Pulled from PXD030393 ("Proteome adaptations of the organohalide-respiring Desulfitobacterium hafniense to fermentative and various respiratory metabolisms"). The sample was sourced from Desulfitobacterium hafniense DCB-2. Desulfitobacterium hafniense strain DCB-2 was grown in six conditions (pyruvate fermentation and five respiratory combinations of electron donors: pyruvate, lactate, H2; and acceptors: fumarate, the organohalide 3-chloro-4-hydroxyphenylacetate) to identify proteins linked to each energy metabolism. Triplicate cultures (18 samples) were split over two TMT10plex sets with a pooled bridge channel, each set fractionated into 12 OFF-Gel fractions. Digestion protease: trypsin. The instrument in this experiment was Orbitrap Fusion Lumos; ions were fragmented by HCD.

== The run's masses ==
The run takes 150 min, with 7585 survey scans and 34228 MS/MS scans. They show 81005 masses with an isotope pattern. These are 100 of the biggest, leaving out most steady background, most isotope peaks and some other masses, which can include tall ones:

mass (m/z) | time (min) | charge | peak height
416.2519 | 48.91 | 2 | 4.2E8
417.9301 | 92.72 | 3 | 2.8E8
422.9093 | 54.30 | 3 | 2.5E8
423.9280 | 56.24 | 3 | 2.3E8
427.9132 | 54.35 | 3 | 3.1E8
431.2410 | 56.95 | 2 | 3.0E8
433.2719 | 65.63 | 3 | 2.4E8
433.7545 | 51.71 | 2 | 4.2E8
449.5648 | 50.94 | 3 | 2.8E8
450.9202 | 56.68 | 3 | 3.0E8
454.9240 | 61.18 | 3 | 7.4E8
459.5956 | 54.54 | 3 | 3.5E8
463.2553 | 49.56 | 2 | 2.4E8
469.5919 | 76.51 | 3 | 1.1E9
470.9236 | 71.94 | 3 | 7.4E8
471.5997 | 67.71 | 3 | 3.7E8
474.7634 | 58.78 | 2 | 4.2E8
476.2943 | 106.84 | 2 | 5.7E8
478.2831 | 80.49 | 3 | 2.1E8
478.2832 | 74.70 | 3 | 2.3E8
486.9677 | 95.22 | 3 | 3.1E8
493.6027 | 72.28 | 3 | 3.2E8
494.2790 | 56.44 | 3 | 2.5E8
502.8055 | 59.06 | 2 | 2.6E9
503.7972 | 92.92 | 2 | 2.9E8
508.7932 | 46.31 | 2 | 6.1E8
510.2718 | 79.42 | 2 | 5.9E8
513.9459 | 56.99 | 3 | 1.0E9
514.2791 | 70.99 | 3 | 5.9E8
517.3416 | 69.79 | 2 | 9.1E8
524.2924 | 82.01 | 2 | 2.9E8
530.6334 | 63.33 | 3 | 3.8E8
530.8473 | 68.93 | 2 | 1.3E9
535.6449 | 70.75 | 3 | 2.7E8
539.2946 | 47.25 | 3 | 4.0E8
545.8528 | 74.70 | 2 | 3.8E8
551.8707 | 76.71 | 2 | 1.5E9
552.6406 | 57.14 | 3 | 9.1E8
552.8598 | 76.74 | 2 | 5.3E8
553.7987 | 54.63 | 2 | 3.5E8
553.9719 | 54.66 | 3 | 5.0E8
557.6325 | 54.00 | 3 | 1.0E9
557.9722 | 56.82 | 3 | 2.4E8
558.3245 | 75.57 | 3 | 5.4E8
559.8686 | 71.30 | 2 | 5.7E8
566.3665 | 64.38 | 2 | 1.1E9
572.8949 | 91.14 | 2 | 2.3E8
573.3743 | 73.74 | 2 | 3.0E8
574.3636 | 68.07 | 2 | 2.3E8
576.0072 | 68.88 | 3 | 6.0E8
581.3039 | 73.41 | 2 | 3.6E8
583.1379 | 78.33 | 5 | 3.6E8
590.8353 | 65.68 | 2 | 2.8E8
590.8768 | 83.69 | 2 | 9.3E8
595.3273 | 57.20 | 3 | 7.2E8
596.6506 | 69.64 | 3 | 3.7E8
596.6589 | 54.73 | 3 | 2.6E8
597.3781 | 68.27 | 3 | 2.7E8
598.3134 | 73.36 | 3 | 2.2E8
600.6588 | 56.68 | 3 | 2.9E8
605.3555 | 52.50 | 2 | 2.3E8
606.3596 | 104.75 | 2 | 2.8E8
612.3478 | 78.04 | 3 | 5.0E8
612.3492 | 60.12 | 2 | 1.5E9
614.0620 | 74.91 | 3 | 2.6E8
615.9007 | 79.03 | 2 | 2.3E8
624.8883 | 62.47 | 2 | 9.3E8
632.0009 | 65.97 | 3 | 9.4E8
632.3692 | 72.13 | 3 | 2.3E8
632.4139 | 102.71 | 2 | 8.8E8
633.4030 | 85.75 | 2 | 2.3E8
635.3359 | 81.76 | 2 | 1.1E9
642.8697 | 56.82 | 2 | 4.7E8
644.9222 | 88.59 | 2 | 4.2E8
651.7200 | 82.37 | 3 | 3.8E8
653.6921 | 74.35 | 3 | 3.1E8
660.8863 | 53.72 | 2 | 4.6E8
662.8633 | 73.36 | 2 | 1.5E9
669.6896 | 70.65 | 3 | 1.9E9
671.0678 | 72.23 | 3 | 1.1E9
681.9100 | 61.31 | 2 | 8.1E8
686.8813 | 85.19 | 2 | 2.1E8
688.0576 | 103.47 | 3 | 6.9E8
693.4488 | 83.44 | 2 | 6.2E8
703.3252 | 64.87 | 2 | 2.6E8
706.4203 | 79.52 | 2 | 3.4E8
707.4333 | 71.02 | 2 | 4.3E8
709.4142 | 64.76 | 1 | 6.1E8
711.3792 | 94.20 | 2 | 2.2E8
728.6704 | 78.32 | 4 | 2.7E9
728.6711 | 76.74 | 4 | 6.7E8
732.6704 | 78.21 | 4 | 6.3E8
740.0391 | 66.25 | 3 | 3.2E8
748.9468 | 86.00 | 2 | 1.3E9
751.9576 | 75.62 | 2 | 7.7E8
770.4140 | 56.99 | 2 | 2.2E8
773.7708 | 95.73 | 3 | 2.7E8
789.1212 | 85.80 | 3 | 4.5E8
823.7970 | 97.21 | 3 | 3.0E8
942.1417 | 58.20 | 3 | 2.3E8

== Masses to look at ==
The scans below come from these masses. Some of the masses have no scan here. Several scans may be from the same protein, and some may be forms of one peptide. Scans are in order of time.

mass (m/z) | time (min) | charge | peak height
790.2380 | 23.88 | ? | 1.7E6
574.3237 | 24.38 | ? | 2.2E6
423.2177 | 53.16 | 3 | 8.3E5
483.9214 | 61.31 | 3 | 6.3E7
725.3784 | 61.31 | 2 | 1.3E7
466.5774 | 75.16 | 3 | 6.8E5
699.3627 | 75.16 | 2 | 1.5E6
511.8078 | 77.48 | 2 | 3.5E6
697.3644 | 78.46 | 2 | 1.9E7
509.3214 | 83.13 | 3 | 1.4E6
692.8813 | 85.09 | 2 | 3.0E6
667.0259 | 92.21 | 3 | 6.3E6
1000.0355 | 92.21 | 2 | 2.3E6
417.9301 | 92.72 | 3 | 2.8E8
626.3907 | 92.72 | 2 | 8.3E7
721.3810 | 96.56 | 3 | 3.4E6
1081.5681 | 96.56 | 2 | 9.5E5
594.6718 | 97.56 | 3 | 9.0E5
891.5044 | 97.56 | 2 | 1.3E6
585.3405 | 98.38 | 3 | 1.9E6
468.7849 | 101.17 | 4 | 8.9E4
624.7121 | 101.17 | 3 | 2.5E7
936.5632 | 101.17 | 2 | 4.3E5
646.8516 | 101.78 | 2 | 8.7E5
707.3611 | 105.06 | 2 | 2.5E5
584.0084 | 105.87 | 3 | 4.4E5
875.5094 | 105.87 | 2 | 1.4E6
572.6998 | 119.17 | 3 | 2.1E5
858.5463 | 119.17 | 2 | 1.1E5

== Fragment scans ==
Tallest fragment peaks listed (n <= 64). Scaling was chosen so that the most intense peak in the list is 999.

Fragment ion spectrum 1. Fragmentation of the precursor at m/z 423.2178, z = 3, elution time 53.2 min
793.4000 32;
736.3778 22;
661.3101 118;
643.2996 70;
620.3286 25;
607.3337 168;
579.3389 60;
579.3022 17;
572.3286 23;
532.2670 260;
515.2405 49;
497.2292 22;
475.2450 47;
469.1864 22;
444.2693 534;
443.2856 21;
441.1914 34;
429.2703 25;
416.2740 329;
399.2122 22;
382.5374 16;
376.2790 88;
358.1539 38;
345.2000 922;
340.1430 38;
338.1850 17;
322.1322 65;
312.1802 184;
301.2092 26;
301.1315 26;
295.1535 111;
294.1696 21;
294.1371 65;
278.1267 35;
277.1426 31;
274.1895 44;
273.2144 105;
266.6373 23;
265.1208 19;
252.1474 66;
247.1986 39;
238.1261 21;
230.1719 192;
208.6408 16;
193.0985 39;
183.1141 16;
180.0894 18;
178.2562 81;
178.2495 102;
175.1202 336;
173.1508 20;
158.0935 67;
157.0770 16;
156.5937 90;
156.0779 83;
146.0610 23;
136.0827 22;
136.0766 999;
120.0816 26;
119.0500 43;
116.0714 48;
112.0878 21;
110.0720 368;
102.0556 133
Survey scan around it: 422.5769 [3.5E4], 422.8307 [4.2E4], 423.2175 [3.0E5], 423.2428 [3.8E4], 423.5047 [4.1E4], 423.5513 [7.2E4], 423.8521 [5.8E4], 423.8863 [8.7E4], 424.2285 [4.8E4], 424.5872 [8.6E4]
Ion assignments: {"y1 +R": 175.1202, "y2 +H": 312.1802, "y2++": 156.5937, "y3 +Y": 475.2450, "y3++": 238.1261, "y4 +G": 532.2670, "y4++": 266.6373, "y5 +E": 661.3101, "b1 +(tmt)-D": 345.2000, "b2 +V": 444.2693, "b3 +Y": 607.3337, "b4 +E": 736.3778, "b5 +G": 793.4000, "y1-NH3": 158.0935, "y2-H2O": 294.1696, "y2-NH3": 295.1535, "y4-NH3": 515.2405, "y5-H2O": 643.2996, "a2": 416.2740, "a3": 579.3389, "int YH": 301.1315, "int GYH": 358.1539, "immonium E": 102.0556, "immonium H": 110.0720, "immonium R-NH3": 112.0878, "immonium Y": 136.0766, "tag ion": 230.1719}
Candidate sequences:
1. (tmt)-DVYEGYHR (99%)

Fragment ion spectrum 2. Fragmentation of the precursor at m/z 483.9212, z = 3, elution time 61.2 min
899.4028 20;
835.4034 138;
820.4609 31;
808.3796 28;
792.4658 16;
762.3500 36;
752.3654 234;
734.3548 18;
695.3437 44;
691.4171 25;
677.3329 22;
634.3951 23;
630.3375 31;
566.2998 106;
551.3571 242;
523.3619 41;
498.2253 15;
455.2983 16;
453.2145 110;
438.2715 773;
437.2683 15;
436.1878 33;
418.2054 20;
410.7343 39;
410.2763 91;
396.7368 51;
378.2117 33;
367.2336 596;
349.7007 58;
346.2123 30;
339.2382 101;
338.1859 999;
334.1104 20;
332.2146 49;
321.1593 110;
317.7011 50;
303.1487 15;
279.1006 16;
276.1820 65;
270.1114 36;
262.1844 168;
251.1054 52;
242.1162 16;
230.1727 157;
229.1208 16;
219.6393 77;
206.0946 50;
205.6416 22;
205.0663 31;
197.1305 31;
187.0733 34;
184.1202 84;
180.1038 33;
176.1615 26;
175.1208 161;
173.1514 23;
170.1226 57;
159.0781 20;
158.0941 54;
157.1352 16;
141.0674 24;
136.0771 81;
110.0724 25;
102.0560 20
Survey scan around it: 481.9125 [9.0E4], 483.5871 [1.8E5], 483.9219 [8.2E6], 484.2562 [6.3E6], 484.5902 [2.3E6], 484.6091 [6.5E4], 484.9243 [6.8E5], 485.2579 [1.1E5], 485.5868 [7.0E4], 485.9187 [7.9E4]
Ion assignments: {"y1 +R": 175.1208, "y2 +Y": 338.1859, "y3 +D": 453.2145, "y4 +I": 566.2998, "y5 +E": 695.3437, "y6 +G": 752.3654, "y7 +M(ox)": 899.4028, "b1 +(tmt)-H": 367.2336, "b1++": 184.1202, "b2 +A": 438.2715, "b2++": 219.6393, "b3 +L": 551.3571, "b3++": 276.1820, "b4++ +M(ox)": 349.7007, "b5++ +G": 378.2117, "y1-NH3": 158.0941, "y2-NH3": 321.1593, "y3-NH3": 436.1878, "y5-H2O": 677.3329, "y6-H2O": 734.3548, "y7-CH4SO": 835.4034, "b4-CH4SO": 634.3951, "b5-CH4SO": 691.4171, "b6-CH4SO": 820.4609, "a1": 339.2382, "a2": 410.2763, "a3": 523.3619, "int GE-CO": 159.0781, "int GE": 187.0733, "int M(ox)G": 205.0663, "int ID": 229.1208, "int DY-CO": 251.1054, "int DY": 279.1006, "int M(ox)GE": 334.1104, "immonium E": 102.0560, "immonium H": 110.0724, "immonium Y": 136.0771, "tag ion": 230.1727}
Candidate sequences:
1. (tmt)-HALM(ox)GEIDYR (99%)

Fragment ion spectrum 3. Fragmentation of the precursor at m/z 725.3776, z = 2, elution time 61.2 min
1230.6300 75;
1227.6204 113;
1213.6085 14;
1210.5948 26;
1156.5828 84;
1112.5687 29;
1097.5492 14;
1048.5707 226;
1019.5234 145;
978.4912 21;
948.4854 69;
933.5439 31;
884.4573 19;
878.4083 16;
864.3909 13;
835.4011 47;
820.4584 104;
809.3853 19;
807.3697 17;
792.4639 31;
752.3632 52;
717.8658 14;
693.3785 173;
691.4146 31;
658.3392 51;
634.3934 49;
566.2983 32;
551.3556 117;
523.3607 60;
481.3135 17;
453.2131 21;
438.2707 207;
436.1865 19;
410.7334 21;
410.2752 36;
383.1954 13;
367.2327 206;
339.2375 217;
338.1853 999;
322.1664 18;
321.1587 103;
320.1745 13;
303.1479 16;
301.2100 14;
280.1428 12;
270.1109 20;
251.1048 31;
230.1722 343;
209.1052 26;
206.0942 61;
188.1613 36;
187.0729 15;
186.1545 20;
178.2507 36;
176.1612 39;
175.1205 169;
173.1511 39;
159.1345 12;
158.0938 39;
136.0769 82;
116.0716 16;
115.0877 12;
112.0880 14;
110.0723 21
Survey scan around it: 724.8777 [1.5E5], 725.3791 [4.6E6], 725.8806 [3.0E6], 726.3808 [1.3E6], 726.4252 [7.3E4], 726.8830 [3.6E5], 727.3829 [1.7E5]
Same neutral mass as scan 2, at another charge and at about the same time. Recurring here: scan 2's b1, b2, b3, y1, y2, y3, y4 and y6.
Ion assignments: {"y1 +R": 175.1205, "y2 +Y": 338.1853, "y3 +D": 453.2131, "y4 +I": 566.2983, "y6 +GE": 752.3632, "b1 +(tmt)-H": 367.2327, "b2 +A": 438.2707, "b3 +L": 551.3556, "b6 +M(ox)GE": 884.4573, "b8 +ID": 1112.5687, "y1-NH3": 158.0938, "y2-H2O": 320.1745, "y2-NH3": 321.1587, "y3-NH3": 436.1865, "y7-CH4SO": 835.4011, "y8-CH4SO": 948.4854, "y9-CH4SO": 1019.5234, "b4-CH4SO": 634.3934, "b5-CH4SO": 691.4146, "b6-CH4SO": 820.4584, "b7-CH4SO": 933.5439, "b8-CH4SO": 1048.5707, "a1": 339.2375, "a2": 410.2752, "a3": 523.3607, "prec-CH4SO++": 693.3785, "int GE": 187.0729, "immonium H": 110.0723, "immonium R-NH3": 112.0880, "immonium Y": 136.0769, "tag ion": 230.1722}
Candidate sequences:
1. (tmt)-HALM(ox)GEIDYR (99%)

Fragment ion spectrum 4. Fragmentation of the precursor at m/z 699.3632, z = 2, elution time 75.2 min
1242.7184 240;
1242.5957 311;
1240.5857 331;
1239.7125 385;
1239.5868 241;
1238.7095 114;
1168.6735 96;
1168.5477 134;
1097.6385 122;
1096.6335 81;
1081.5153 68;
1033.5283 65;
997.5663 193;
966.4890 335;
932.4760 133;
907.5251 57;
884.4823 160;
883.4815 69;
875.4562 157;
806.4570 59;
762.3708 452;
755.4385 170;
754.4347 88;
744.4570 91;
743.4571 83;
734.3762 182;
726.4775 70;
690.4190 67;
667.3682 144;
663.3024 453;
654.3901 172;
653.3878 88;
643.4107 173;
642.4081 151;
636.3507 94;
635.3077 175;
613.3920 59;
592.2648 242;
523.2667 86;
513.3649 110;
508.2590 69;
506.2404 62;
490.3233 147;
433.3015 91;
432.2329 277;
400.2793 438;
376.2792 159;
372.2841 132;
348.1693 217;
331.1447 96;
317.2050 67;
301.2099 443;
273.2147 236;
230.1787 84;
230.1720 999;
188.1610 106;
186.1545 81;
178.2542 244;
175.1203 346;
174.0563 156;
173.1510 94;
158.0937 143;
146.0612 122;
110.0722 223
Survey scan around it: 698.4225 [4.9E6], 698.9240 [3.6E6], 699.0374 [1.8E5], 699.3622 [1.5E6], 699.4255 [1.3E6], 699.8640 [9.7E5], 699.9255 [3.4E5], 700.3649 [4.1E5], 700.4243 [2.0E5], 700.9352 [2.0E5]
Ion assignments: {"y1 +R": 175.1203, "y4 +GTW(kyn)": 523.2667, "y5 +I": 636.3507, "y7 +AV": 806.4570, "y8 +C(cam)": 966.4890, "y9 +D": 1081.5153, "b1 +(tmt)-S": 317.2050, "b2 +D": 432.2329, "b3 +C(cam)": 592.2648, "b4 +A": 663.3024, "b5 +V": 762.3708, "b6 +I": 875.4562, "b7 +G": 932.4760, "b8 +T": 1033.5283, "y1-NH3": 158.0937, "y2-NH3": 348.1693, "y4-NH3": 506.2404, "a4": 635.3077, "a5": 734.3762, "int C(cam)AV": 331.1447, "tag ion": 230.1720}
Candidate sequences:
1. (tmt)-SDC(cam)AVIGTW(kyn)R (90%)

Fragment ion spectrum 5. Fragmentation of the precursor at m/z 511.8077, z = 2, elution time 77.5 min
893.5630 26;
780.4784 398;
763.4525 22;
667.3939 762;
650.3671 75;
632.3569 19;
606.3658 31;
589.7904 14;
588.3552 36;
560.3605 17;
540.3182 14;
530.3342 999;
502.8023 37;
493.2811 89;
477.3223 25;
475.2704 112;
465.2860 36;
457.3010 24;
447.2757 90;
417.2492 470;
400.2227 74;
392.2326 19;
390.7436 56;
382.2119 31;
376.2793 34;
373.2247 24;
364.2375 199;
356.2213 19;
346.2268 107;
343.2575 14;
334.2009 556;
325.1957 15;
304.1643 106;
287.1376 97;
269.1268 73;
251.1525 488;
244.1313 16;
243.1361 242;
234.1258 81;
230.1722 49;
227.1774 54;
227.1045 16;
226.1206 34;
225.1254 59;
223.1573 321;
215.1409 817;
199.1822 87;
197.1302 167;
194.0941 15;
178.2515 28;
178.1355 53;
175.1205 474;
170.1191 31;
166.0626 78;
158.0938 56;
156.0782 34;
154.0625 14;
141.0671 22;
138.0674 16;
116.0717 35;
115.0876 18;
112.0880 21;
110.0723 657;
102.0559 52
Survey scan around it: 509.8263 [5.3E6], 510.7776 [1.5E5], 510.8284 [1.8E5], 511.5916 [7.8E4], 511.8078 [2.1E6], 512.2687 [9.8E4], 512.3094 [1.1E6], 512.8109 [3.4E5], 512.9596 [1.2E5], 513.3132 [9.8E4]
Ion assignments: {"y1 +R": 175.1205, "y2 +E": 304.1643, "y3 +L": 417.2492, "y4 +L": 530.3342, "y5 +H": 667.3939, "y5++": 334.2009, "y6 +L": 780.4784, "y6++": 390.7436, "y7 +L": 893.5630, "b2 +EL": 243.1361, "b3 +L": 356.2213, "b4 +H": 493.2811, "b5 +L": 606.3658, "y1-NH3": 158.0938, "y2-NH3": 287.1376, "y3-NH3": 400.2227, "y5-NH3": 650.3671, "y5-H2O++": 325.1957, "y6-NH3": 763.4525, "b2-H2O": 225.1254, "b4-H2O": 475.2704, "b5-H2O": 588.3552, "a1": 102.0559, "a2": 215.1409, "a4": 465.2860, "prec-H2O++": 502.8023, "int LL-CO": 199.1822, "int LH-CO": 223.1573, "int LL": 227.1774, "int LH": 251.1525, "int LLH": 364.2375, "int LLHL": 477.3223, "immonium H": 110.0723, "immonium R-NH3": 112.0880}
Candidate sequences:
1. ELLHLLER (99%)

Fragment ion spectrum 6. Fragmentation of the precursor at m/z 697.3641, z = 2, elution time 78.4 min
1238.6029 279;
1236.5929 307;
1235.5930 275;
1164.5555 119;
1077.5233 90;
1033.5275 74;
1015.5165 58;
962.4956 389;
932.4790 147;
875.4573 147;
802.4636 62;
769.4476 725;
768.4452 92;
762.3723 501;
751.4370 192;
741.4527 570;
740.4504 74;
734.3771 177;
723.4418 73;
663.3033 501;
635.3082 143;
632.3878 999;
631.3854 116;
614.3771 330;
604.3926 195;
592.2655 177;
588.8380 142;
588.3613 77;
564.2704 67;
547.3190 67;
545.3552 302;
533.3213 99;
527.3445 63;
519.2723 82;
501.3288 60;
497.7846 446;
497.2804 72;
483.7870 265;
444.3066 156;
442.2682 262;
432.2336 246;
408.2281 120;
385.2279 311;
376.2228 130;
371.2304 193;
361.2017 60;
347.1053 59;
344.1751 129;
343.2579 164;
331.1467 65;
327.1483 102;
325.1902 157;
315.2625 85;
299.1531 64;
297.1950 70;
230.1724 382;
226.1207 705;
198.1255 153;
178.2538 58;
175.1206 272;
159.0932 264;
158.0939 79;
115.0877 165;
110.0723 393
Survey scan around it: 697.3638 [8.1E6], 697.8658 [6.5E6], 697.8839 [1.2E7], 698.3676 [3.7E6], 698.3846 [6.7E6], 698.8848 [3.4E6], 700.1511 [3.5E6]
Relative to scan 4, this peptide measures about 4.00 Da lighter. Shared peaks include scan 4's b2, b3, b4, b5, b6, b7, b8 and y1. Moved by the same mass: that scan's y4 to 519.2723, y7 to 802.4636, y8 to 962.4956, y9 to 1077.5233.
Ion assignments: {"y1 +R": 175.1206, "y2 +W": 361.2017, "y4 +GT": 519.2723, "y7 +AVI": 802.4636, "y8 +C(cam)": 962.4956, "y9 +D": 1077.5233, "b2 +(tmt)-SD": 432.2336, "b3 +C(cam)": 592.2655, "b4 +A": 663.3033, "b5 +V": 762.3723, "b6 +I": 875.4573, "b7 +G": 932.4790, "b8 +T": 1033.5275, "y1-NH3": 158.0939, "y2-NH3": 344.1751, "b8-H2O": 1015.5165, "a3": 564.2704, "a4": 635.3082, "a5": 734.3771, "int C(cam)AV": 331.1467, "int DC(cam)A": 347.1053, "int VIGT": 371.2304, "immonium W": 159.0932, "tag ion": 230.1724}
Candidate sequences:
1. (tmt)-SDC(cam)AVIGTWR (99%)

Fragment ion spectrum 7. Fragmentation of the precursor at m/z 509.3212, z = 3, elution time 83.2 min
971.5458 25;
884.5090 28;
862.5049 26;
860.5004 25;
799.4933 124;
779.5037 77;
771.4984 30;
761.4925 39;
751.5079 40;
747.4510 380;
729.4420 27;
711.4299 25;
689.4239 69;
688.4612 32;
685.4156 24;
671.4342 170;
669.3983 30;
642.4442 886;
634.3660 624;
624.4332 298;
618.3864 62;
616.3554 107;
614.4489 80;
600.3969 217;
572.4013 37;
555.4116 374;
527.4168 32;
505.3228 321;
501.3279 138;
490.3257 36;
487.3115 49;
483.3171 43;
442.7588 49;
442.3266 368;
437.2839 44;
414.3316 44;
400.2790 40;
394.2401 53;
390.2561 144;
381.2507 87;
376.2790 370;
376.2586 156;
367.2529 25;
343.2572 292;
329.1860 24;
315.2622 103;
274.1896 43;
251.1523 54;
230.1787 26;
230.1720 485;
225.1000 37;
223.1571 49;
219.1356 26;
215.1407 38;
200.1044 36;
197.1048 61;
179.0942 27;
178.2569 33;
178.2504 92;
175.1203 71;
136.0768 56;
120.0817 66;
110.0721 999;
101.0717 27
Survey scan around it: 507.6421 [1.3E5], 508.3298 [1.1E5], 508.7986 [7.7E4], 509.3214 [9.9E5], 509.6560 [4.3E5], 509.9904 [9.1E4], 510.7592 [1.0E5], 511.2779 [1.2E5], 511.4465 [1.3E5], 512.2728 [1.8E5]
Ion assignments: {"y1 +K(tmt)": 376.2790, "y2 +E": 505.3228, "y3 +E": 634.3660, "y4 +L": 747.4510, "y5 +H": 884.5090, "y5++": 442.7588, "y6 +S": 971.5458, "b1 +(tmt)-L": 343.2572, "b2 +V": 442.3266, "b3 +L": 555.4116, "b4 +S": 642.4442, "b5 +H": 779.5037, "b5++": 390.2561, "y2-H2O": 487.3115, "y3-H2O": 616.3554, "y4-H2O": 729.4420, "b4-H2O": 624.4332, "b5-H2O": 761.4925, "b5-H2O++": 381.2507, "a1": 315.2622, "a2": 414.3316, "a3": 527.4168, "a4": 614.4489, "a5": 751.5079, "int SH-CO": 197.1048, "int HL-CO": 223.1571, "int SH": 225.1000, "int HL": 251.1523, "immonium H": 110.0721, "tag ion": 230.1720}
Candidate sequences:
1. (tmt)-LVLSHLEEK(tmt) (99%)

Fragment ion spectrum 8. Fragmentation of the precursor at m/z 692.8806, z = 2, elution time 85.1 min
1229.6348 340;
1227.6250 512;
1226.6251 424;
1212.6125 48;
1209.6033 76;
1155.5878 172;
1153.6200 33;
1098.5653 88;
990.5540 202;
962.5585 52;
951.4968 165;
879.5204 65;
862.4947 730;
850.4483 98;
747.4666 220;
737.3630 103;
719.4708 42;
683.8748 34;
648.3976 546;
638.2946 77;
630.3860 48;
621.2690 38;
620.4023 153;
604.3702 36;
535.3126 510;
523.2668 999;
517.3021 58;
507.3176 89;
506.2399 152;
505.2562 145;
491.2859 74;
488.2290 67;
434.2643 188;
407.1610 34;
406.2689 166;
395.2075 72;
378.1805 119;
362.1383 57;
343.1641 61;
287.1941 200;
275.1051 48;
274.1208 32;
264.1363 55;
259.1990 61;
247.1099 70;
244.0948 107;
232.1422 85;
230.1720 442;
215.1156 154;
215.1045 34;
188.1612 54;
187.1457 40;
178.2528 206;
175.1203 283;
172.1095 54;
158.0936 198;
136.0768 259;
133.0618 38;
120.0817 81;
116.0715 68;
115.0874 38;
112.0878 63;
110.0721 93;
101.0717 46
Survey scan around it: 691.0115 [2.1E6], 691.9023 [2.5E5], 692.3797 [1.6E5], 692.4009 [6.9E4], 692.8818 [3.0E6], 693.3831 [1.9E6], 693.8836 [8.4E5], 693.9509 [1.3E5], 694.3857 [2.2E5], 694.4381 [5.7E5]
Ion assignments: none made
Candidate sequences: unidentified

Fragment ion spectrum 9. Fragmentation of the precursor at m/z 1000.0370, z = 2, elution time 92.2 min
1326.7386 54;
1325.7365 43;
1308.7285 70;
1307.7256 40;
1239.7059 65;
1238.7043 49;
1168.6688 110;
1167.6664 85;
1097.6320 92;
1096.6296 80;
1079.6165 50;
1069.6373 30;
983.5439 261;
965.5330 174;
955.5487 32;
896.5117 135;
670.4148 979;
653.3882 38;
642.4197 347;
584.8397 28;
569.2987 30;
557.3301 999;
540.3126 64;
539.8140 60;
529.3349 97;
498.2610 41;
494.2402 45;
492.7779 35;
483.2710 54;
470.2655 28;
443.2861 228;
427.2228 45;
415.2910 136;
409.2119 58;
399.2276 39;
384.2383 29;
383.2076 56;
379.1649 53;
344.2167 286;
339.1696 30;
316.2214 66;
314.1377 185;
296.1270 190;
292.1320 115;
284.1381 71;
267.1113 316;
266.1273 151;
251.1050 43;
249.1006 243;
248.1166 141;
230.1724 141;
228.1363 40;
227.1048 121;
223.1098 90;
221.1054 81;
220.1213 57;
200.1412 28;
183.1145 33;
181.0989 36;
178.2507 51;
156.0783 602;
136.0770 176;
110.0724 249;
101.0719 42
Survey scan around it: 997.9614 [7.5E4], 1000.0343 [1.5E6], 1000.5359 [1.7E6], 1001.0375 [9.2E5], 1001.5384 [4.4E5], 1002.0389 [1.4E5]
Ion assignments: {"y1 +H": 156.0783, "y2 +Q": 284.1381, "y3 +V": 383.2076, "b1 +(tmt)-N": 344.2167, "b2 +V": 443.2861, "b3 +N": 557.3301, "b4 +I": 670.4148, "b6 +PE": 896.5117, "b7 +S": 983.5439, "b8 +I": 1096.6296, "b9 +A": 1167.6664, "b10 +A": 1238.7043, "b11 +S": 1325.7365, "y2-H2O": 266.1273, "y2-NH3": 267.1113, "y4-NH3": 494.2402, "b4-NH3": 653.3882, "b7-H2O": 965.5330, "b11-H2O": 1307.7256, "a1": 316.2214, "a2": 415.2910, "a3": 529.3349, "a4": 642.4197, "a7": 955.5487, "int NI-CO": 200.1412, "int SY-CO": 223.1098, "int PE": 227.1048, "int NI": 228.1363, "int SY": 251.1050, "int YQ": 292.1320, "int PES-H2O": 296.1270, "int PES": 314.1377, "int SYQ": 379.1649, "int IPES": 427.2228, "int PESIA": 498.2610, "int PESIAA": 569.2987, "immonium Q": 101.0719, "immonium H": 110.0724, "immonium Y": 136.0770, "tag ion": 230.1724, "b8 iso1": 1097.6320, "b9 iso1": 1168.6688, "b10 iso1": 1239.7059, "b11 iso1": 1326.7386}
Candidate sequences:
1. (tmt)-NVNIPESIAASYQVQH (99%)

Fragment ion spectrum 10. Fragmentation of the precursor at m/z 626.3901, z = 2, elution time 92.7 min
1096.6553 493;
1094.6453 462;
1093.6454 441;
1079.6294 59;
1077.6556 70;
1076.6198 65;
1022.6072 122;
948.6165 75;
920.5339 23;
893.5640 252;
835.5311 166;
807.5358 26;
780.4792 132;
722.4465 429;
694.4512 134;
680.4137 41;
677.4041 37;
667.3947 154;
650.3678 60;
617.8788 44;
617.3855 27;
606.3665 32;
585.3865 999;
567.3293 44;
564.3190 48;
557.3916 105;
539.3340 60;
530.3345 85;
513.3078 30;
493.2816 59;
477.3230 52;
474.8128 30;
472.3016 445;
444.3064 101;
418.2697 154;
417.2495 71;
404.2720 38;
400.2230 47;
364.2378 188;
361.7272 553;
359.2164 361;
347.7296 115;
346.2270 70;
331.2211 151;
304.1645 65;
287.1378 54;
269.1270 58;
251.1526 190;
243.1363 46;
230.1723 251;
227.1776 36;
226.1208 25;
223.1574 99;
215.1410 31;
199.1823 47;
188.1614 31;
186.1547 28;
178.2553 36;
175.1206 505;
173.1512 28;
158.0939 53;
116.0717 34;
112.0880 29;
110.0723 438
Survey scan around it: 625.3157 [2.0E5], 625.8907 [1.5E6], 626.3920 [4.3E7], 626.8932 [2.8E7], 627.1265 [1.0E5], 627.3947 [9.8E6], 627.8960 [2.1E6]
Relative to scan 5, this peptide measures about 229.16 Da heavier. The peaks in common include scan 5's y1, y2, y3, y4, y5, y6 and y7. Moved by the same mass: scan 5's b2 to 472.3016, b3 to 585.3865, b4 to 722.4465, b5 to 835.5311.
Ion assignments: {"y1 +R": 175.1206, "y2 +E": 304.1645, "y3 +L": 417.2495, "y4 +L": 530.3345, "y5 +H": 667.3947, "y6 +L": 780.4792, "y7 +L": 893.5640, "b1 +(tmt)-E": 359.2164, "b2 +L": 472.3016, "b3 +L": 585.3865, "b4 +H": 722.4465, "b4++": 361.7272, "b5 +L": 835.5311, "b5++": 418.2697, "b6 +L": 948.6165, "b6++": 474.8128, "b7 +E": 1077.6556, "b7++": 539.3340, "y1-NH3": 158.0939, "y2-NH3": 287.1378, "y3-NH3": 400.2230, "y4-NH3": 513.3078, "y5-NH3": 650.3678, "a1": 331.2211, "a2": 444.3064, "a3": 557.3916, "a4": 694.4512, "a5": 807.5358, "prec-H2O++": 617.3855, "prec-NH3++": 617.8788, "int LL-CO": 199.1823, "int LE-CO": 215.1410, "int LH-CO": 223.1574, "int LL": 227.1776, "int LE": 243.1363, "int LH": 251.1526, "int LLH": 364.2378, "int LLHL": 477.3230, "int HLLE": 493.2816, "immonium H": 110.0723, "immonium R-NH3": 112.0880, "tag ion": 230.1723}
Candidate sequences:
1. (tmt)-ELLHLLER (99%)

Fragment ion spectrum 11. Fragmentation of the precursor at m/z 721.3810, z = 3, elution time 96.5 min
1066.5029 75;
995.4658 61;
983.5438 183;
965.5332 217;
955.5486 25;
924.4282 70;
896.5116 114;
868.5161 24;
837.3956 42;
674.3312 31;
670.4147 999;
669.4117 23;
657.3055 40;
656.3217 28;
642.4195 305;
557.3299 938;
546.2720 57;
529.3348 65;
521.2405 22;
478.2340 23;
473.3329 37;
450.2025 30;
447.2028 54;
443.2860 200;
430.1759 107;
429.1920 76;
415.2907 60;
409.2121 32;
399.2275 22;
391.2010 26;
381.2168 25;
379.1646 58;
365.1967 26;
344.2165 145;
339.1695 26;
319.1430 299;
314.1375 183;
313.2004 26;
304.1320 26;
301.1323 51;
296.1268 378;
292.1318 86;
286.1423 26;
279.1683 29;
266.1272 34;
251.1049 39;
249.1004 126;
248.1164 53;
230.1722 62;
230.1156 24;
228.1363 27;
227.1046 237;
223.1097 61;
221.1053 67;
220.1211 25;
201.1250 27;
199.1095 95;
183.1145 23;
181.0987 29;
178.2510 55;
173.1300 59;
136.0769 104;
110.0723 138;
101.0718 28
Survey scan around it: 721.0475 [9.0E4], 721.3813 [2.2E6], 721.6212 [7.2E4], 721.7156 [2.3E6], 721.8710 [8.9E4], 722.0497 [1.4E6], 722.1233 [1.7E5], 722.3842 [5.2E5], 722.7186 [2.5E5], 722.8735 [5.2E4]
Against scan 9, the neutral mass is about 163.06 Da heavier. The peaks in common include scan 9's b1, b2, b3, b4, b6 and b7. Shifted by that mass: scan 9's y1 to 319.1430 (y2 here), y2 to 447.2028 (y3 here), y3 to 546.2720 (y4 here).
Ion assignments: {"y2 +HY": 319.1430, "y3 +Q": 447.2028, "y4 +V": 546.2720, "y5 +Q": 674.3312, "y6 +Y": 837.3956, "y7 +S": 924.4282, "y8 +A": 995.4658, "y9 +A": 1066.5029, "b1 +(tmt)-N": 344.2165, "b2 +V": 443.2860, "b3 +N": 557.3299, "b4 +I": 670.4147, "b6 +PE": 896.5116, "b7 +S": 983.5438, "y2-H2O": 301.1323, "y3-H2O": 429.1920, "y3-NH3": 430.1759, "y5-NH3": 657.3055, "b7-H2O": 965.5332, "a2": 415.2907, "a3": 529.3348, "a4": 642.4195, "a6": 868.5161, "a7": 955.5486, "int SI-CO": 173.1300, "int SI-H2O": 183.1145, "int PE-CO": 199.1095, "int SI": 201.1250, "int SY-CO": 223.1097, "int PE": 227.1046, "int NI": 228.1363, "int AAS": 230.1156, "int SY": 251.1049, "int QH": 266.1272, "int YQ": 292.1318, "int PES-H2O": 296.1268, "int PES": 314.1375, "int VQH": 365.1967, "int SYQ": 379.1646, "int YQV": 391.2010, "int ASYQ": 450.2025, "int SYQV": 478.2340, "immonium Q": 101.0718, "immonium H": 110.0723, "immonium Y": 136.0769, "tag ion": 230.1722}
Candidate sequences:
1. (tmt)-NVNIPESIAASYQVQHY (99%)

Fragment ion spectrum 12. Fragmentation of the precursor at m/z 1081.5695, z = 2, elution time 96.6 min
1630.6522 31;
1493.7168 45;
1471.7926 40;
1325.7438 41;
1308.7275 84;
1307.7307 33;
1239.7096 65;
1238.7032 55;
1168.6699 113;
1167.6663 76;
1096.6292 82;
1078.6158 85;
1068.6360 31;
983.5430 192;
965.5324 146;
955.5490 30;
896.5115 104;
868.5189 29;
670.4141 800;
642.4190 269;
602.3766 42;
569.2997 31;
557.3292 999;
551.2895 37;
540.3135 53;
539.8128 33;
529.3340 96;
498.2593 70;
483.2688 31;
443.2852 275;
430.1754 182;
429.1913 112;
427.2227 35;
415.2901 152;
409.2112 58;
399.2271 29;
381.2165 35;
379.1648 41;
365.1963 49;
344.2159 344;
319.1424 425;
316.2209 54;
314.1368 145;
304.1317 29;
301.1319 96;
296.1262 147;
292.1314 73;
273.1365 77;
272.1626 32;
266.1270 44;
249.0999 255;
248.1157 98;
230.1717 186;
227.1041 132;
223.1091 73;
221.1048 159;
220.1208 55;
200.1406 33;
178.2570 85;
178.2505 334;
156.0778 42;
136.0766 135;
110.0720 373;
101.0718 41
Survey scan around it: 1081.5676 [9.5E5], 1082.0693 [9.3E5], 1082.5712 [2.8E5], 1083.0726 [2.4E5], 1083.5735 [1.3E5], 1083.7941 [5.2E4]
The same neutral mass as scan 11, in a different charge state and at about the same time. The peaks in common include that scan's b1, b2, b3, b4, b6, b7 and y2.
Ion assignments: {"y2 +HY": 319.1424, "b1 +(tmt)-N": 344.2159, "b2 +V": 443.2852, "b3 +N": 557.3292, "b4 +I": 670.4141, "b6 +PE": 896.5115, "b7 +S": 983.5430, "b8 +I": 1096.6292, "b9 +A": 1167.6663, "b10 +A": 1238.7032, "b11 +S": 1325.7438, "y2-H2O": 301.1319, "y3-H2O": 429.1913, "y3-NH3": 430.1754, "b7-H2O": 965.5324, "b8-H2O": 1078.6158, "b11-H2O": 1307.7307, "a1": 316.2209, "a2": 415.2901, "a3": 529.3340, "a4": 642.4190, "a6": 868.5189, "a7": 955.5490, "a8": 1068.6360, "int PE": 227.1041, "int QH": 266.1270, "int SIA": 272.1626, "int YQ": 292.1314, "int PES-H2O": 296.1262, "int PES": 314.1368, "int VQH": 365.1963, "int SYQ": 379.1648, "int IPES": 427.2227, "int PESIA": 498.2593, "int PESIAA": 569.2997, "immonium Q": 101.0718, "immonium H": 110.0720, "immonium Y": 136.0766, "tag ion": 230.1717, "b10 iso1": 1239.7096}
Candidate sequences:
1. (tmt)-NVNIPESIAASYQVQHY (99%)

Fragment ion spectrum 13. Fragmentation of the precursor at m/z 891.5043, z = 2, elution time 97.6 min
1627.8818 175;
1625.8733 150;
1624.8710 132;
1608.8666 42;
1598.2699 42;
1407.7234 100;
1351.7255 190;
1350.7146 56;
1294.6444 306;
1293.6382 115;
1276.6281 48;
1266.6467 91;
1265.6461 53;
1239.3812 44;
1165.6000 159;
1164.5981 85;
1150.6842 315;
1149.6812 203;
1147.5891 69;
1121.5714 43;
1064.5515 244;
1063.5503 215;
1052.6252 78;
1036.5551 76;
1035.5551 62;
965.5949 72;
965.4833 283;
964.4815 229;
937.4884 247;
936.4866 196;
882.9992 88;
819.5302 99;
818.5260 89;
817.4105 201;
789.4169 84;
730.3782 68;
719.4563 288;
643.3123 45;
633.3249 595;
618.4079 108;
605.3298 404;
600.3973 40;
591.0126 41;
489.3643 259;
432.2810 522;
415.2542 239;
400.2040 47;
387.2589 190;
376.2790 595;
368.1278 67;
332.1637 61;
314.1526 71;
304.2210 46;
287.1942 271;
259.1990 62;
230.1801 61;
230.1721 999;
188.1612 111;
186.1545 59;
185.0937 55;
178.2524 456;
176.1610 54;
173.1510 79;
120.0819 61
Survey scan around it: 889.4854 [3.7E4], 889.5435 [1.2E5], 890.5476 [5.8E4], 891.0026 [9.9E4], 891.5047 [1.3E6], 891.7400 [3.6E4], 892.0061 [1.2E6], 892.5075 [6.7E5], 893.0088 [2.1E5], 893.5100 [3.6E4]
Ion assignments: {"y1 +K(tmt)": 376.2790, "y2 +I": 489.3643, "y3 +E": 618.4079, "y4 +T": 719.4563, "y5 +V": 818.5260, "y6 +F": 965.5949, "y7 +S": 1052.6252, "y8 +P": 1149.6812, "b1 +(tmt)-G": 287.1942, "b2 +Q": 415.2542, "b3 +W(diox)": 633.3249, "b4 +P": 730.3782, "b5 +S": 817.4105, "b6 +F": 964.4815, "b7 +V": 1063.5503, "b8 +T": 1164.5981, "b9 +E": 1293.6382, "y3-H2O": 600.3973, "y9-NH3": 1350.7146, "a1": 259.1990, "a2": 387.2589, "a3": 605.3298, "a5": 789.4169, "a6": 936.4866, "a7": 1035.5551, "a9": 1265.6461, "int PS": 185.0937, "int PSF-H2O": 314.1526, "int PSF": 332.1637, "immonium F": 120.0819, "tag ion": 230.1721, "a7 iso1": 1036.5551, "b7 iso1": 1064.5515}
Candidate sequences:
1. (tmt)-GQW(diox)PSFVTEIK(tmt) (90%)

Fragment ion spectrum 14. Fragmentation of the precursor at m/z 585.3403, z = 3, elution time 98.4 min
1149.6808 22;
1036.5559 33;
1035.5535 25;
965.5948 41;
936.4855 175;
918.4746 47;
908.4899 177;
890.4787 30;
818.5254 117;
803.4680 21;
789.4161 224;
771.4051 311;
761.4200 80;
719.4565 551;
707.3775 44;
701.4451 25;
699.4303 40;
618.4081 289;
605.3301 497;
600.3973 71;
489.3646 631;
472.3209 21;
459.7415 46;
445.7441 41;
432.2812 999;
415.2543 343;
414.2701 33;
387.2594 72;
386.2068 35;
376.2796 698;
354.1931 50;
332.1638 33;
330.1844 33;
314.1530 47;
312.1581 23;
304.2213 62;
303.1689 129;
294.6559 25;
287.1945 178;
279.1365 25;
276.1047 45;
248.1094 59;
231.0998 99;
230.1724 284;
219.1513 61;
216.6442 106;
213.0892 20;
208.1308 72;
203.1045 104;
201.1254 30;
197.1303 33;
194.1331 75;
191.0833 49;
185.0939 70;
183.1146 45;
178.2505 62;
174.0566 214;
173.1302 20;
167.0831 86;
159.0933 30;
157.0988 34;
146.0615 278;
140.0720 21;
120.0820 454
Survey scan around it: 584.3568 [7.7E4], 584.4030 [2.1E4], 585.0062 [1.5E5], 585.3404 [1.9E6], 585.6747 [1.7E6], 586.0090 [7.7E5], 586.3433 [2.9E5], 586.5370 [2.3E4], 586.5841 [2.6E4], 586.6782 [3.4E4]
Compared with scan 13, this peptide measures about 27.99 Da lighter. Recurring here: scan 13's b2, y1, y2, y3, y4, y5, y6 and y8. Shifted by that mass: scan 13's b3 to 605.3301, b5 to 789.4161, b6 to 936.4855, b7 to 1035.5535.
Ion assignments: {"y1 +K(tmt)": 376.2796, "y2 +I": 489.3646, "y3 +E": 618.4081, "y4 +T": 719.4565, "y5 +V": 818.5254, "y6 +F": 965.5948, "y8 +PS": 1149.6808, "b1 +(tmt)-G": 287.1945, "b2 +Q": 415.2543, "b3 +W(kyn)": 605.3301, "b5 +PS": 789.4161, "b6 +F": 936.4855, "b7 +V": 1035.5535, "y3-H2O": 600.3973, "y4-H2O": 701.4451, "b5-H2O": 771.4051, "b6-H2O": 918.4746, "a2": 387.2594, "a5": 761.4200, "a6": 908.4899, "int PS-CO": 157.0988, "int PS-H2O": 167.0831, "int VT-CO": 173.1302, "int VT-H2O": 183.1146, "int PS": 185.0939, "int VT": 201.1254, "int TE-CO": 203.1045, "int TE-H2O": 213.0892, "int TE": 231.0998, "int PSF-H2O": 314.1530, "int PSF": 332.1638, "immonium F": 120.0820, "immonium W": 159.0933, "tag ion": 230.1724}
Candidate sequences:
1. (tmt)-GQW(kyn)PSFVTEIK(tmt) (90%)

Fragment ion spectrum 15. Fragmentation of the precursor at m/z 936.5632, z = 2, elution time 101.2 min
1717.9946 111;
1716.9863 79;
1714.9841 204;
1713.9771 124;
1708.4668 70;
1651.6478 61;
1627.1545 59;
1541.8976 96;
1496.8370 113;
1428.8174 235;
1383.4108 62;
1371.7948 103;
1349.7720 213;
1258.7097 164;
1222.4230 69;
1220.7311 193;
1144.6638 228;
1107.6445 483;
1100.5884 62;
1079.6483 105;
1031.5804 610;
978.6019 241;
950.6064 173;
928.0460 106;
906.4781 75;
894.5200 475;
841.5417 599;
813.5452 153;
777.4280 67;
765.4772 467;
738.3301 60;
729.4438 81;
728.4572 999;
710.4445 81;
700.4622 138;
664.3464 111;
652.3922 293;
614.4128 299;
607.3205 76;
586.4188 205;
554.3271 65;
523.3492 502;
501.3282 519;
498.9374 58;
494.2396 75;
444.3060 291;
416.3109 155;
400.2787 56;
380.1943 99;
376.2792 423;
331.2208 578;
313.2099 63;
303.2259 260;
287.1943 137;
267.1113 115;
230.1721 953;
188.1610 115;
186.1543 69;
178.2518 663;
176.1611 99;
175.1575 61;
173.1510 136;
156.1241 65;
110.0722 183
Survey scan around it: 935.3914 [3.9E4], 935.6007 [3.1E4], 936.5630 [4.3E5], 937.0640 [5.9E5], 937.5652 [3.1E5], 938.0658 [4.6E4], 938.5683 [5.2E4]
Ion assignments: {"y1 +K(tmt)": 376.2792, "y2 +F": 523.3492, "y3 +E": 652.3922, "y4 +L": 765.4772, "y5 +E": 894.5200, "y6 +H": 1031.5804, "y7 +L": 1144.6638, "y8 +N": 1258.7097, "y9 +L": 1371.7948, "y10 +G": 1428.8174, "y11 +I": 1541.8976, "b1 +(tmt)-T": 331.2208, "b2 +I": 444.3060, "b3 +G": 501.3282, "b4 +L": 614.4128, "b5 +N": 728.4572, "b6 +L": 841.5417, "b7 +H": 978.6019, "b8 +E": 1107.6445, "b8++": 554.3271, "b9 +L": 1220.7311, "b10 +E": 1349.7720, "b11 +F": 1496.8370, "b5-H2O": 710.4445, "a1": 303.2259, "a2": 416.3109, "a4": 586.4188, "a5": 700.4622, "a6": 813.5452, "a7": 950.6064, "a8": 1079.6483, "prec-NH3++": 928.0460, "int HE": 267.1113, "int LHE": 380.1943, "int NLHE": 494.2396, "immonium H": 110.0722, "tag ion": 230.1721}
Candidate sequences:
1. (tmt)-TIGLNLHELEFK(tmt) (99%)

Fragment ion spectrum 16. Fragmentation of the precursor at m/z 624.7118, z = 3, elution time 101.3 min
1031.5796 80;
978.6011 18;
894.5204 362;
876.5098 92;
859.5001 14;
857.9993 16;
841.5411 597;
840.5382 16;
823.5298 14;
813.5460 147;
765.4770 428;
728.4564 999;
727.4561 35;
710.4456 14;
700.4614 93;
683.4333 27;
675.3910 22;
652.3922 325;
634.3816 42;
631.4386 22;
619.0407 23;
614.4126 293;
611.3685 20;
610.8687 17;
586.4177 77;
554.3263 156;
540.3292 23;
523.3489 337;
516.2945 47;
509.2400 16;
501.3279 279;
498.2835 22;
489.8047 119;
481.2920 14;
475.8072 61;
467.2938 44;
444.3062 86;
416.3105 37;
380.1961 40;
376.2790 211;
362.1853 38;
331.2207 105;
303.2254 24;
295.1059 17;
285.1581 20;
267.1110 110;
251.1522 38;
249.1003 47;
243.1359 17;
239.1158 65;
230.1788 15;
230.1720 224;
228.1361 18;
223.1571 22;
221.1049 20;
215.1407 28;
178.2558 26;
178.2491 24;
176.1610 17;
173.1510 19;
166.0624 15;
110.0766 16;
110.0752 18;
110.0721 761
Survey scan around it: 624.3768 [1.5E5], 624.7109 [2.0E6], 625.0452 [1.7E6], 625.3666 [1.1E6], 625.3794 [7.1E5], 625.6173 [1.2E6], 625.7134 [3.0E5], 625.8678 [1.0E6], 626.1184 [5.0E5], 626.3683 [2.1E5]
Same neutral mass as scan 15, at another charge and at about the same time. Recurring here: that scan's b7, b8++, y1, y2, y3, y4, y5 and y6.
Ion assignments: {"y1 +K(tmt)": 376.2790, "y2 +F": 523.3489, "y3 +E": 652.3922, "y4 +L": 765.4770, "y5 +E": 894.5204, "y6 +H": 1031.5796, "y6++": 516.2945, "b1 +(tmt)-T": 331.2207, "b2 +I": 444.3062, "b3 +G": 501.3279, "b4 +L": 614.4126, "b5 +N": 728.4564, "b6 +L": 841.5411, "b7 +H": 978.6011, "b7++": 489.8047, "b8++ +E": 554.3263, "b9++ +L": 610.8687, "b10++ +E": 675.3910, "y3-H2O": 634.3816, "y5-H2O": 876.5098, "b5-H2O": 710.4456, "b6-H2O": 823.5298, "b7-NH3++": 481.2920, "a1": 303.2254, "a2": 416.3105, "a4": 586.4177, "a5": 700.4614, "a6": 813.5460, "prec-NH3+++": 619.0407, "int EL-CO": 215.1407, "int LH-CO": 223.1571, "int LN": 228.1361, "int HE-CO": 239.1158, "int EL": 243.1359, "int HE-H2O": 249.1003, "int LH": 251.1522, "int HE": 267.1110, "int GLN": 285.1581, "int LHE-H2O": 362.1853, "int LHE": 380.1961, "int HELE": 509.2400, "immonium H": 110.0721, "tag ion": 230.1720, "b9++ iso1": 611.3685}
Candidate sequences:
1. (tmt)-TIGLNLHELEFK(tmt) (99%)

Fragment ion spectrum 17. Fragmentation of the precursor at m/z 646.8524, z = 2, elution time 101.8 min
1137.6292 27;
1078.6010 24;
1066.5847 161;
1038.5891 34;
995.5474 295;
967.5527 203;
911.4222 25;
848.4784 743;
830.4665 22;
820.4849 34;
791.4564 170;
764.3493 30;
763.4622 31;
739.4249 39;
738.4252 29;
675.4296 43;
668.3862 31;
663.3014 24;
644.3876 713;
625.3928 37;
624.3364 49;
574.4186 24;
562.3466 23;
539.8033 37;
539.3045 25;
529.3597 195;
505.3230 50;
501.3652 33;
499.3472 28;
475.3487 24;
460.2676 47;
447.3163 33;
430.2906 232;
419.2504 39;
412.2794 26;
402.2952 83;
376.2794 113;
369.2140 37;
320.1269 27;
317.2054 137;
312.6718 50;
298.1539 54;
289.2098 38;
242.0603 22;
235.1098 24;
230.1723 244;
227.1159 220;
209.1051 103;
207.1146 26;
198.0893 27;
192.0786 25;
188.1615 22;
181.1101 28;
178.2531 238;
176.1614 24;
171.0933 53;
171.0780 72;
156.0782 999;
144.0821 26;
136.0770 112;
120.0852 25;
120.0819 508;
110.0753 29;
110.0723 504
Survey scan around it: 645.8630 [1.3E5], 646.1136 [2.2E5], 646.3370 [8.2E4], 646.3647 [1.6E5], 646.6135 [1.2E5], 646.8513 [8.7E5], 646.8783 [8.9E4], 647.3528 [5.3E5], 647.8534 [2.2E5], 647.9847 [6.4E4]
Ion assignments: {"y1 +H": 156.0782, "y2 +A": 227.1159, "y3 +A": 298.1539, "y7": 764.3493, "b1 +(tmt)-S": 317.2054, "b2 +L": 430.2906, "b3 +V": 529.3597, "b4 +D": 644.3876, "b5 +F": 791.4564, "b6 +G": 848.4784, "b7 +F": 995.5474, "b8 +A": 1066.5847, "b9 +A": 1137.6292, "y2-H2O": 209.1051, "b2-H2O": 412.2794, "b6-H2O": 830.4665, "a1": 289.2098, "a2": 402.2952, "a3": 501.3652, "a5": 763.4622, "a6": 820.4849, "a7": 967.5527, "a8": 1038.5891, "int DFG": 320.1269, "immonium H": 110.0723, "immonium F": 120.0819, "tag ion": 230.1723}
Candidate sequences:
1. (tmt)-SLVDFGFAAH (99%)

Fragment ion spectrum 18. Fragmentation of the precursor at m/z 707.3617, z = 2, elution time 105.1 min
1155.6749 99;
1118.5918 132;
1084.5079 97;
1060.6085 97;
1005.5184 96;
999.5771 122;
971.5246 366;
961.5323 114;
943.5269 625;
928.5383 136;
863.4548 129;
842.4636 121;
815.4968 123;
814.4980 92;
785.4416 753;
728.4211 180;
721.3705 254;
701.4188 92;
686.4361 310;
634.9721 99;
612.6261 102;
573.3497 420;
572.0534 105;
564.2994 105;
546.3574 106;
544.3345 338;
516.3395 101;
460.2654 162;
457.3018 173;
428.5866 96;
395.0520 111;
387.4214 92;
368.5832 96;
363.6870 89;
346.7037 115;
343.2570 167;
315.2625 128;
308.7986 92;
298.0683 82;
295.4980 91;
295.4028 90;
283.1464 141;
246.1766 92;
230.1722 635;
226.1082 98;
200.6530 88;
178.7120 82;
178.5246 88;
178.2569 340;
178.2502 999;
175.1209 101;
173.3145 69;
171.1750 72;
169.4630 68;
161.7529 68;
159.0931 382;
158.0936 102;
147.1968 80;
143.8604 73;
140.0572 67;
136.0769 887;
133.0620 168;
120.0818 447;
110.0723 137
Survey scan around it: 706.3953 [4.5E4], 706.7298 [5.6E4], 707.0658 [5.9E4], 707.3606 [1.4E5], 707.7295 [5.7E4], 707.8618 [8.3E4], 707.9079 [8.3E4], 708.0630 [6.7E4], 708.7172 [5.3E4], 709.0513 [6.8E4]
Ion assignments: {"y1 +N": 133.0620, "b1 +(tmt)-I": 343.2570, "b2 +N": 457.3018, "b3 +S": 544.3345, "b5 +PS": 728.4211, "b6 +G": 785.4416, "b7 +W": 971.5246, "b8 +F": 1118.5918, "a1": 315.2625, "a3": 516.3395, "a7": 943.5269, "immonium F": 120.0818, "immonium Y": 136.0769, "immonium W": 159.0931, "tag ion": 230.1722}
Candidate sequences:
1. (tmt)-INSPSGWFYN (99%)

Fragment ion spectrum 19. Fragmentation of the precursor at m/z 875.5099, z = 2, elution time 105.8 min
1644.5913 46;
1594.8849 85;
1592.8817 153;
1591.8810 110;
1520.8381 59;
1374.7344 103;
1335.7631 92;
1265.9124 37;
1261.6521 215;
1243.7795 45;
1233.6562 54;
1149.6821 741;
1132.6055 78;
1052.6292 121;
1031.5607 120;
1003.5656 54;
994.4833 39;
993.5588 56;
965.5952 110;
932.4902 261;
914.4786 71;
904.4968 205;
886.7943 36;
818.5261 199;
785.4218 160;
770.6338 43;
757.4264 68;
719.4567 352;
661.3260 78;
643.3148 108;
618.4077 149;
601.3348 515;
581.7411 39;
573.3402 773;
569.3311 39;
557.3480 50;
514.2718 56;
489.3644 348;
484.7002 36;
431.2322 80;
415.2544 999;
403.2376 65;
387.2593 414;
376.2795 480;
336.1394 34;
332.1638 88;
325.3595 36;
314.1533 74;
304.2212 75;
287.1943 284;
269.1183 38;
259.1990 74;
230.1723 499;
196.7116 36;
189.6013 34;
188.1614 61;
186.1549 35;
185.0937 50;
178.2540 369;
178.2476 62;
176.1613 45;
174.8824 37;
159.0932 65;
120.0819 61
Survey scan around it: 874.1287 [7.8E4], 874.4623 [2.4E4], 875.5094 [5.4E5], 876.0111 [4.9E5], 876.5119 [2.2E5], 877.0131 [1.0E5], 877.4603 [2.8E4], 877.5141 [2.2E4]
Against scan 14, the neutral mass is about 3.99 Da lighter. Shared peaks include that scan's b2, y1, y2, y3, y4, y5, y6 and y8. Moved by the same mass: scan 14's b3 to 601.3348, b5 to 785.4218, b6 to 932.4902, b7 to 1031.5607.
Ion assignments: {"y1 +K(tmt)": 376.2795, "y2 +I": 489.3644, "y3 +E": 618.4077, "y4 +T": 719.4567, "y5 +V": 818.5261, "y6 +F": 965.5952, "y7 +S": 1052.6292, "y8 +P": 1149.6821, "y9 +W": 1335.7631, "b1 +(tmt)-G": 287.1943, "b2 +Q": 415.2544, "b3 +W": 601.3348, "b5 +PS": 785.4218, "b6 +F": 932.4902, "b7 +V": 1031.5607, "b8 +T": 1132.6055, "b9 +E": 1261.6521, "b10 +I": 1374.7344, "b6-H2O": 914.4786, "a1": 259.1990, "a2": 387.2593, "a3": 573.3402, "a5": 757.4264, "a6": 904.4968, "a7": 1003.5656, "a9": 1233.6562, "int PS": 185.0937, "int PSF-H2O": 314.1533, "int PSF": 332.1638, "int PSFV": 431.2322, "int PSFVTE": 661.3260, "immonium F": 120.0819, "immonium W": 159.0932, "tag ion": 230.1723}
Candidate sequences:
1. (tmt)-GQWPSFVTEIK(tmt) (99%)

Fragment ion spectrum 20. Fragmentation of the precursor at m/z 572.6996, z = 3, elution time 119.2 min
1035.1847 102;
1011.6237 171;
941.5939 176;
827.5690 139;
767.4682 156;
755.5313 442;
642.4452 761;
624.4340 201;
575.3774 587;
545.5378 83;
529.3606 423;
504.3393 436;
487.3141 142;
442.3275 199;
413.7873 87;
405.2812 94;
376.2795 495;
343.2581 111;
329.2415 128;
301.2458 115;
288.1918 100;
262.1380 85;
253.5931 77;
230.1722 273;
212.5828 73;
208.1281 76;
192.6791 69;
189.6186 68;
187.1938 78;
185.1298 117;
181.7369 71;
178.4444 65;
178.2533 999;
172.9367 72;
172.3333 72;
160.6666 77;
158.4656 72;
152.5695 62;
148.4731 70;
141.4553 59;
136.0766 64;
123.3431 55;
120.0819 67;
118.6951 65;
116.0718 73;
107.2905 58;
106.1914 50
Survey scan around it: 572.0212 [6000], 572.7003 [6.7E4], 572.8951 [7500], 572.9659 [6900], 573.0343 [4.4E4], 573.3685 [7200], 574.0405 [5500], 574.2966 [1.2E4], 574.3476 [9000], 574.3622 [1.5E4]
Ion assignments: {"y1 +K(tmt)": 376.2795, "y2 +Q": 504.3393, "y3 +A": 575.3774, "y3++": 288.1918, "b1 +(tmt)-V": 329.2415, "b2 +I": 442.3275, "b3 +S": 529.3606, "b4 +I": 642.4452, "b5 +L": 755.5313, "b7 +AD": 941.5939, "y2-NH3": 487.3141, "b4-H2O": 624.4340, "a1": 301.2458, "int LA": 185.1298, "tag ion": 230.1722}
Candidate sequences:
1. (tmt)-VISILADSLAQK(tmt) (99%)

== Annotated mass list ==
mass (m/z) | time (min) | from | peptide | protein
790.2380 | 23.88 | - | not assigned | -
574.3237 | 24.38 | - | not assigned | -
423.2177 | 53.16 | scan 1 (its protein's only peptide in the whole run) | (tmt)-DVYEGYHR | NAD-dependent epimerase/dehydratase (B8FY69) (rests on one peptide)
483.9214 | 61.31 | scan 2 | (tmt)-HALM(ox)GEIDYR | Hydantoinase/oxoprolinase (B8FWE8)
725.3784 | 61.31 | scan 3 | (tmt)-HALM(ox)GEIDYR | Hydantoinase/oxoprolinase (B8FWE8)
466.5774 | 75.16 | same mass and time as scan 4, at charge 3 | (tmt)-SDC(cam)AVIGTW(kyn)R | Sulfite reductase, dissimilatory-type alpha subunit (B8G0Q1)
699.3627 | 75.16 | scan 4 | (tmt)-SDC(cam)AVIGTW(kyn)R | Sulfite reductase, dissimilatory-type alpha subunit (B8G0Q1)
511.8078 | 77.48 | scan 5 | ELLHLLER | Sulfite reductase, dissimilatory-type alpha subunit (B8G0Q1)
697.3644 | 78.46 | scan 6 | (tmt)-SDC(cam)AVIGTWR | Sulfite reductase, dissimilatory-type alpha subunit (B8G0Q1)
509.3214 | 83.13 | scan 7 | (tmt)-LVLSHLEEK(tmt) | Small GTP-binding protein (B8FSP2)
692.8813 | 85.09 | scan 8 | not assigned | -
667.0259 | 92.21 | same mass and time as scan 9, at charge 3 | (tmt)-NVNIPESIAASYQVQH | NMT1/THI5 like domain protein (B8FW73)
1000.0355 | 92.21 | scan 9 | (tmt)-NVNIPESIAASYQVQH | NMT1/THI5 like domain protein (B8FW73)
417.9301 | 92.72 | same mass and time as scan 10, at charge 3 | (tmt)-ELLHLLER | Sulfite reductase, dissimilatory-type alpha subunit (B8G0Q1)
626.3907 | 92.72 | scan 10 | (tmt)-ELLHLLER | Sulfite reductase, dissimilatory-type alpha subunit (B8G0Q1)
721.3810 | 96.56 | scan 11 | (tmt)-NVNIPESIAASYQVQHY | NMT1/THI5 like domain protein (B8FW73)
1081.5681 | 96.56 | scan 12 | (tmt)-NVNIPESIAASYQVQHY | NMT1/THI5 like domain protein (B8FW73)
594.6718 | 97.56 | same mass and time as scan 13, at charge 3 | (tmt)-GQW(diox)PSFVTEIK(tmt) | Sulfite reductase, dissimilatory-type alpha subunit (B8G0Q1)
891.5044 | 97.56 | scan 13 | (tmt)-GQW(diox)PSFVTEIK(tmt) | Sulfite reductase, dissimilatory-type alpha subunit (B8G0Q1)
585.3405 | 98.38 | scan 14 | (tmt)-GQW(kyn)PSFVTEIK(tmt) | Sulfite reductase, dissimilatory-type alpha subunit (B8G0Q1)
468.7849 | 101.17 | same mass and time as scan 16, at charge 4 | (tmt)-TIGLNLHELEFK(tmt) | Hydantoinase/oxoprolinase (B8FWE8)
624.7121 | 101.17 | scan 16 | (tmt)-TIGLNLHELEFK(tmt) | Hydantoinase/oxoprolinase (B8FWE8)
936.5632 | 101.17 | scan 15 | (tmt)-TIGLNLHELEFK(tmt) | Hydantoinase/oxoprolinase (B8FWE8)
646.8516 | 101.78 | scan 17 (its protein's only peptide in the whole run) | (tmt)-SLVDFGFAAH | Dihydroorotase, multifunctional complex type (B8FQF4) (rests on one peptide)
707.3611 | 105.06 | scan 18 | (tmt)-INSPSGWFYN | Sulfite reductase, dissimilatory-type alpha subunit (B8G0Q1)
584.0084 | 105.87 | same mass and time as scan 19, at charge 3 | (tmt)-GQWPSFVTEIK(tmt) | Sulfite reductase, dissimilatory-type alpha subunit (B8G0Q1)
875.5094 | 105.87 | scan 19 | (tmt)-GQWPSFVTEIK(tmt) | Sulfite reductase, dissimilatory-type alpha subunit (B8G0Q1)
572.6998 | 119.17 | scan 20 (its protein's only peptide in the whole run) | (tmt)-VISILADSLAQK(tmt) | Smf/DprA SLOG domain-containing protein (B8FVV3) (rests on one peptide)
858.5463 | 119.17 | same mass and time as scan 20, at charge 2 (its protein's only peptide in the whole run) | (tmt)-VISILADSLAQK(tmt) | Smf/DprA SLOG domain-containing protein (B8FVV3) (rests on one peptide)

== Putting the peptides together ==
- Scans 2, 3, 15 and 16: 2 peptides of Hydantoinase/oxoprolinase (Dhaf_2734, B8FWE8). These scans cover residues 99-108 and 512-523 of its 559 residues.
- Scans 4, 5, 6, 10, 13, 14, 18 and 19: 4 peptides of Sulfite reductase, dissimilatory-type alpha subunit (Dhaf_0252, B8G0Q1). These scans cover residues 15-25, 36-43, 89-98 and 218-227 of its 397 residues.
- Scans 9, 11 and 12: 2 peptides of NMT1/THI5 like domain protein (Dhaf_2659, B8FW73). These scans cover residues 269-285 of its 324 residues.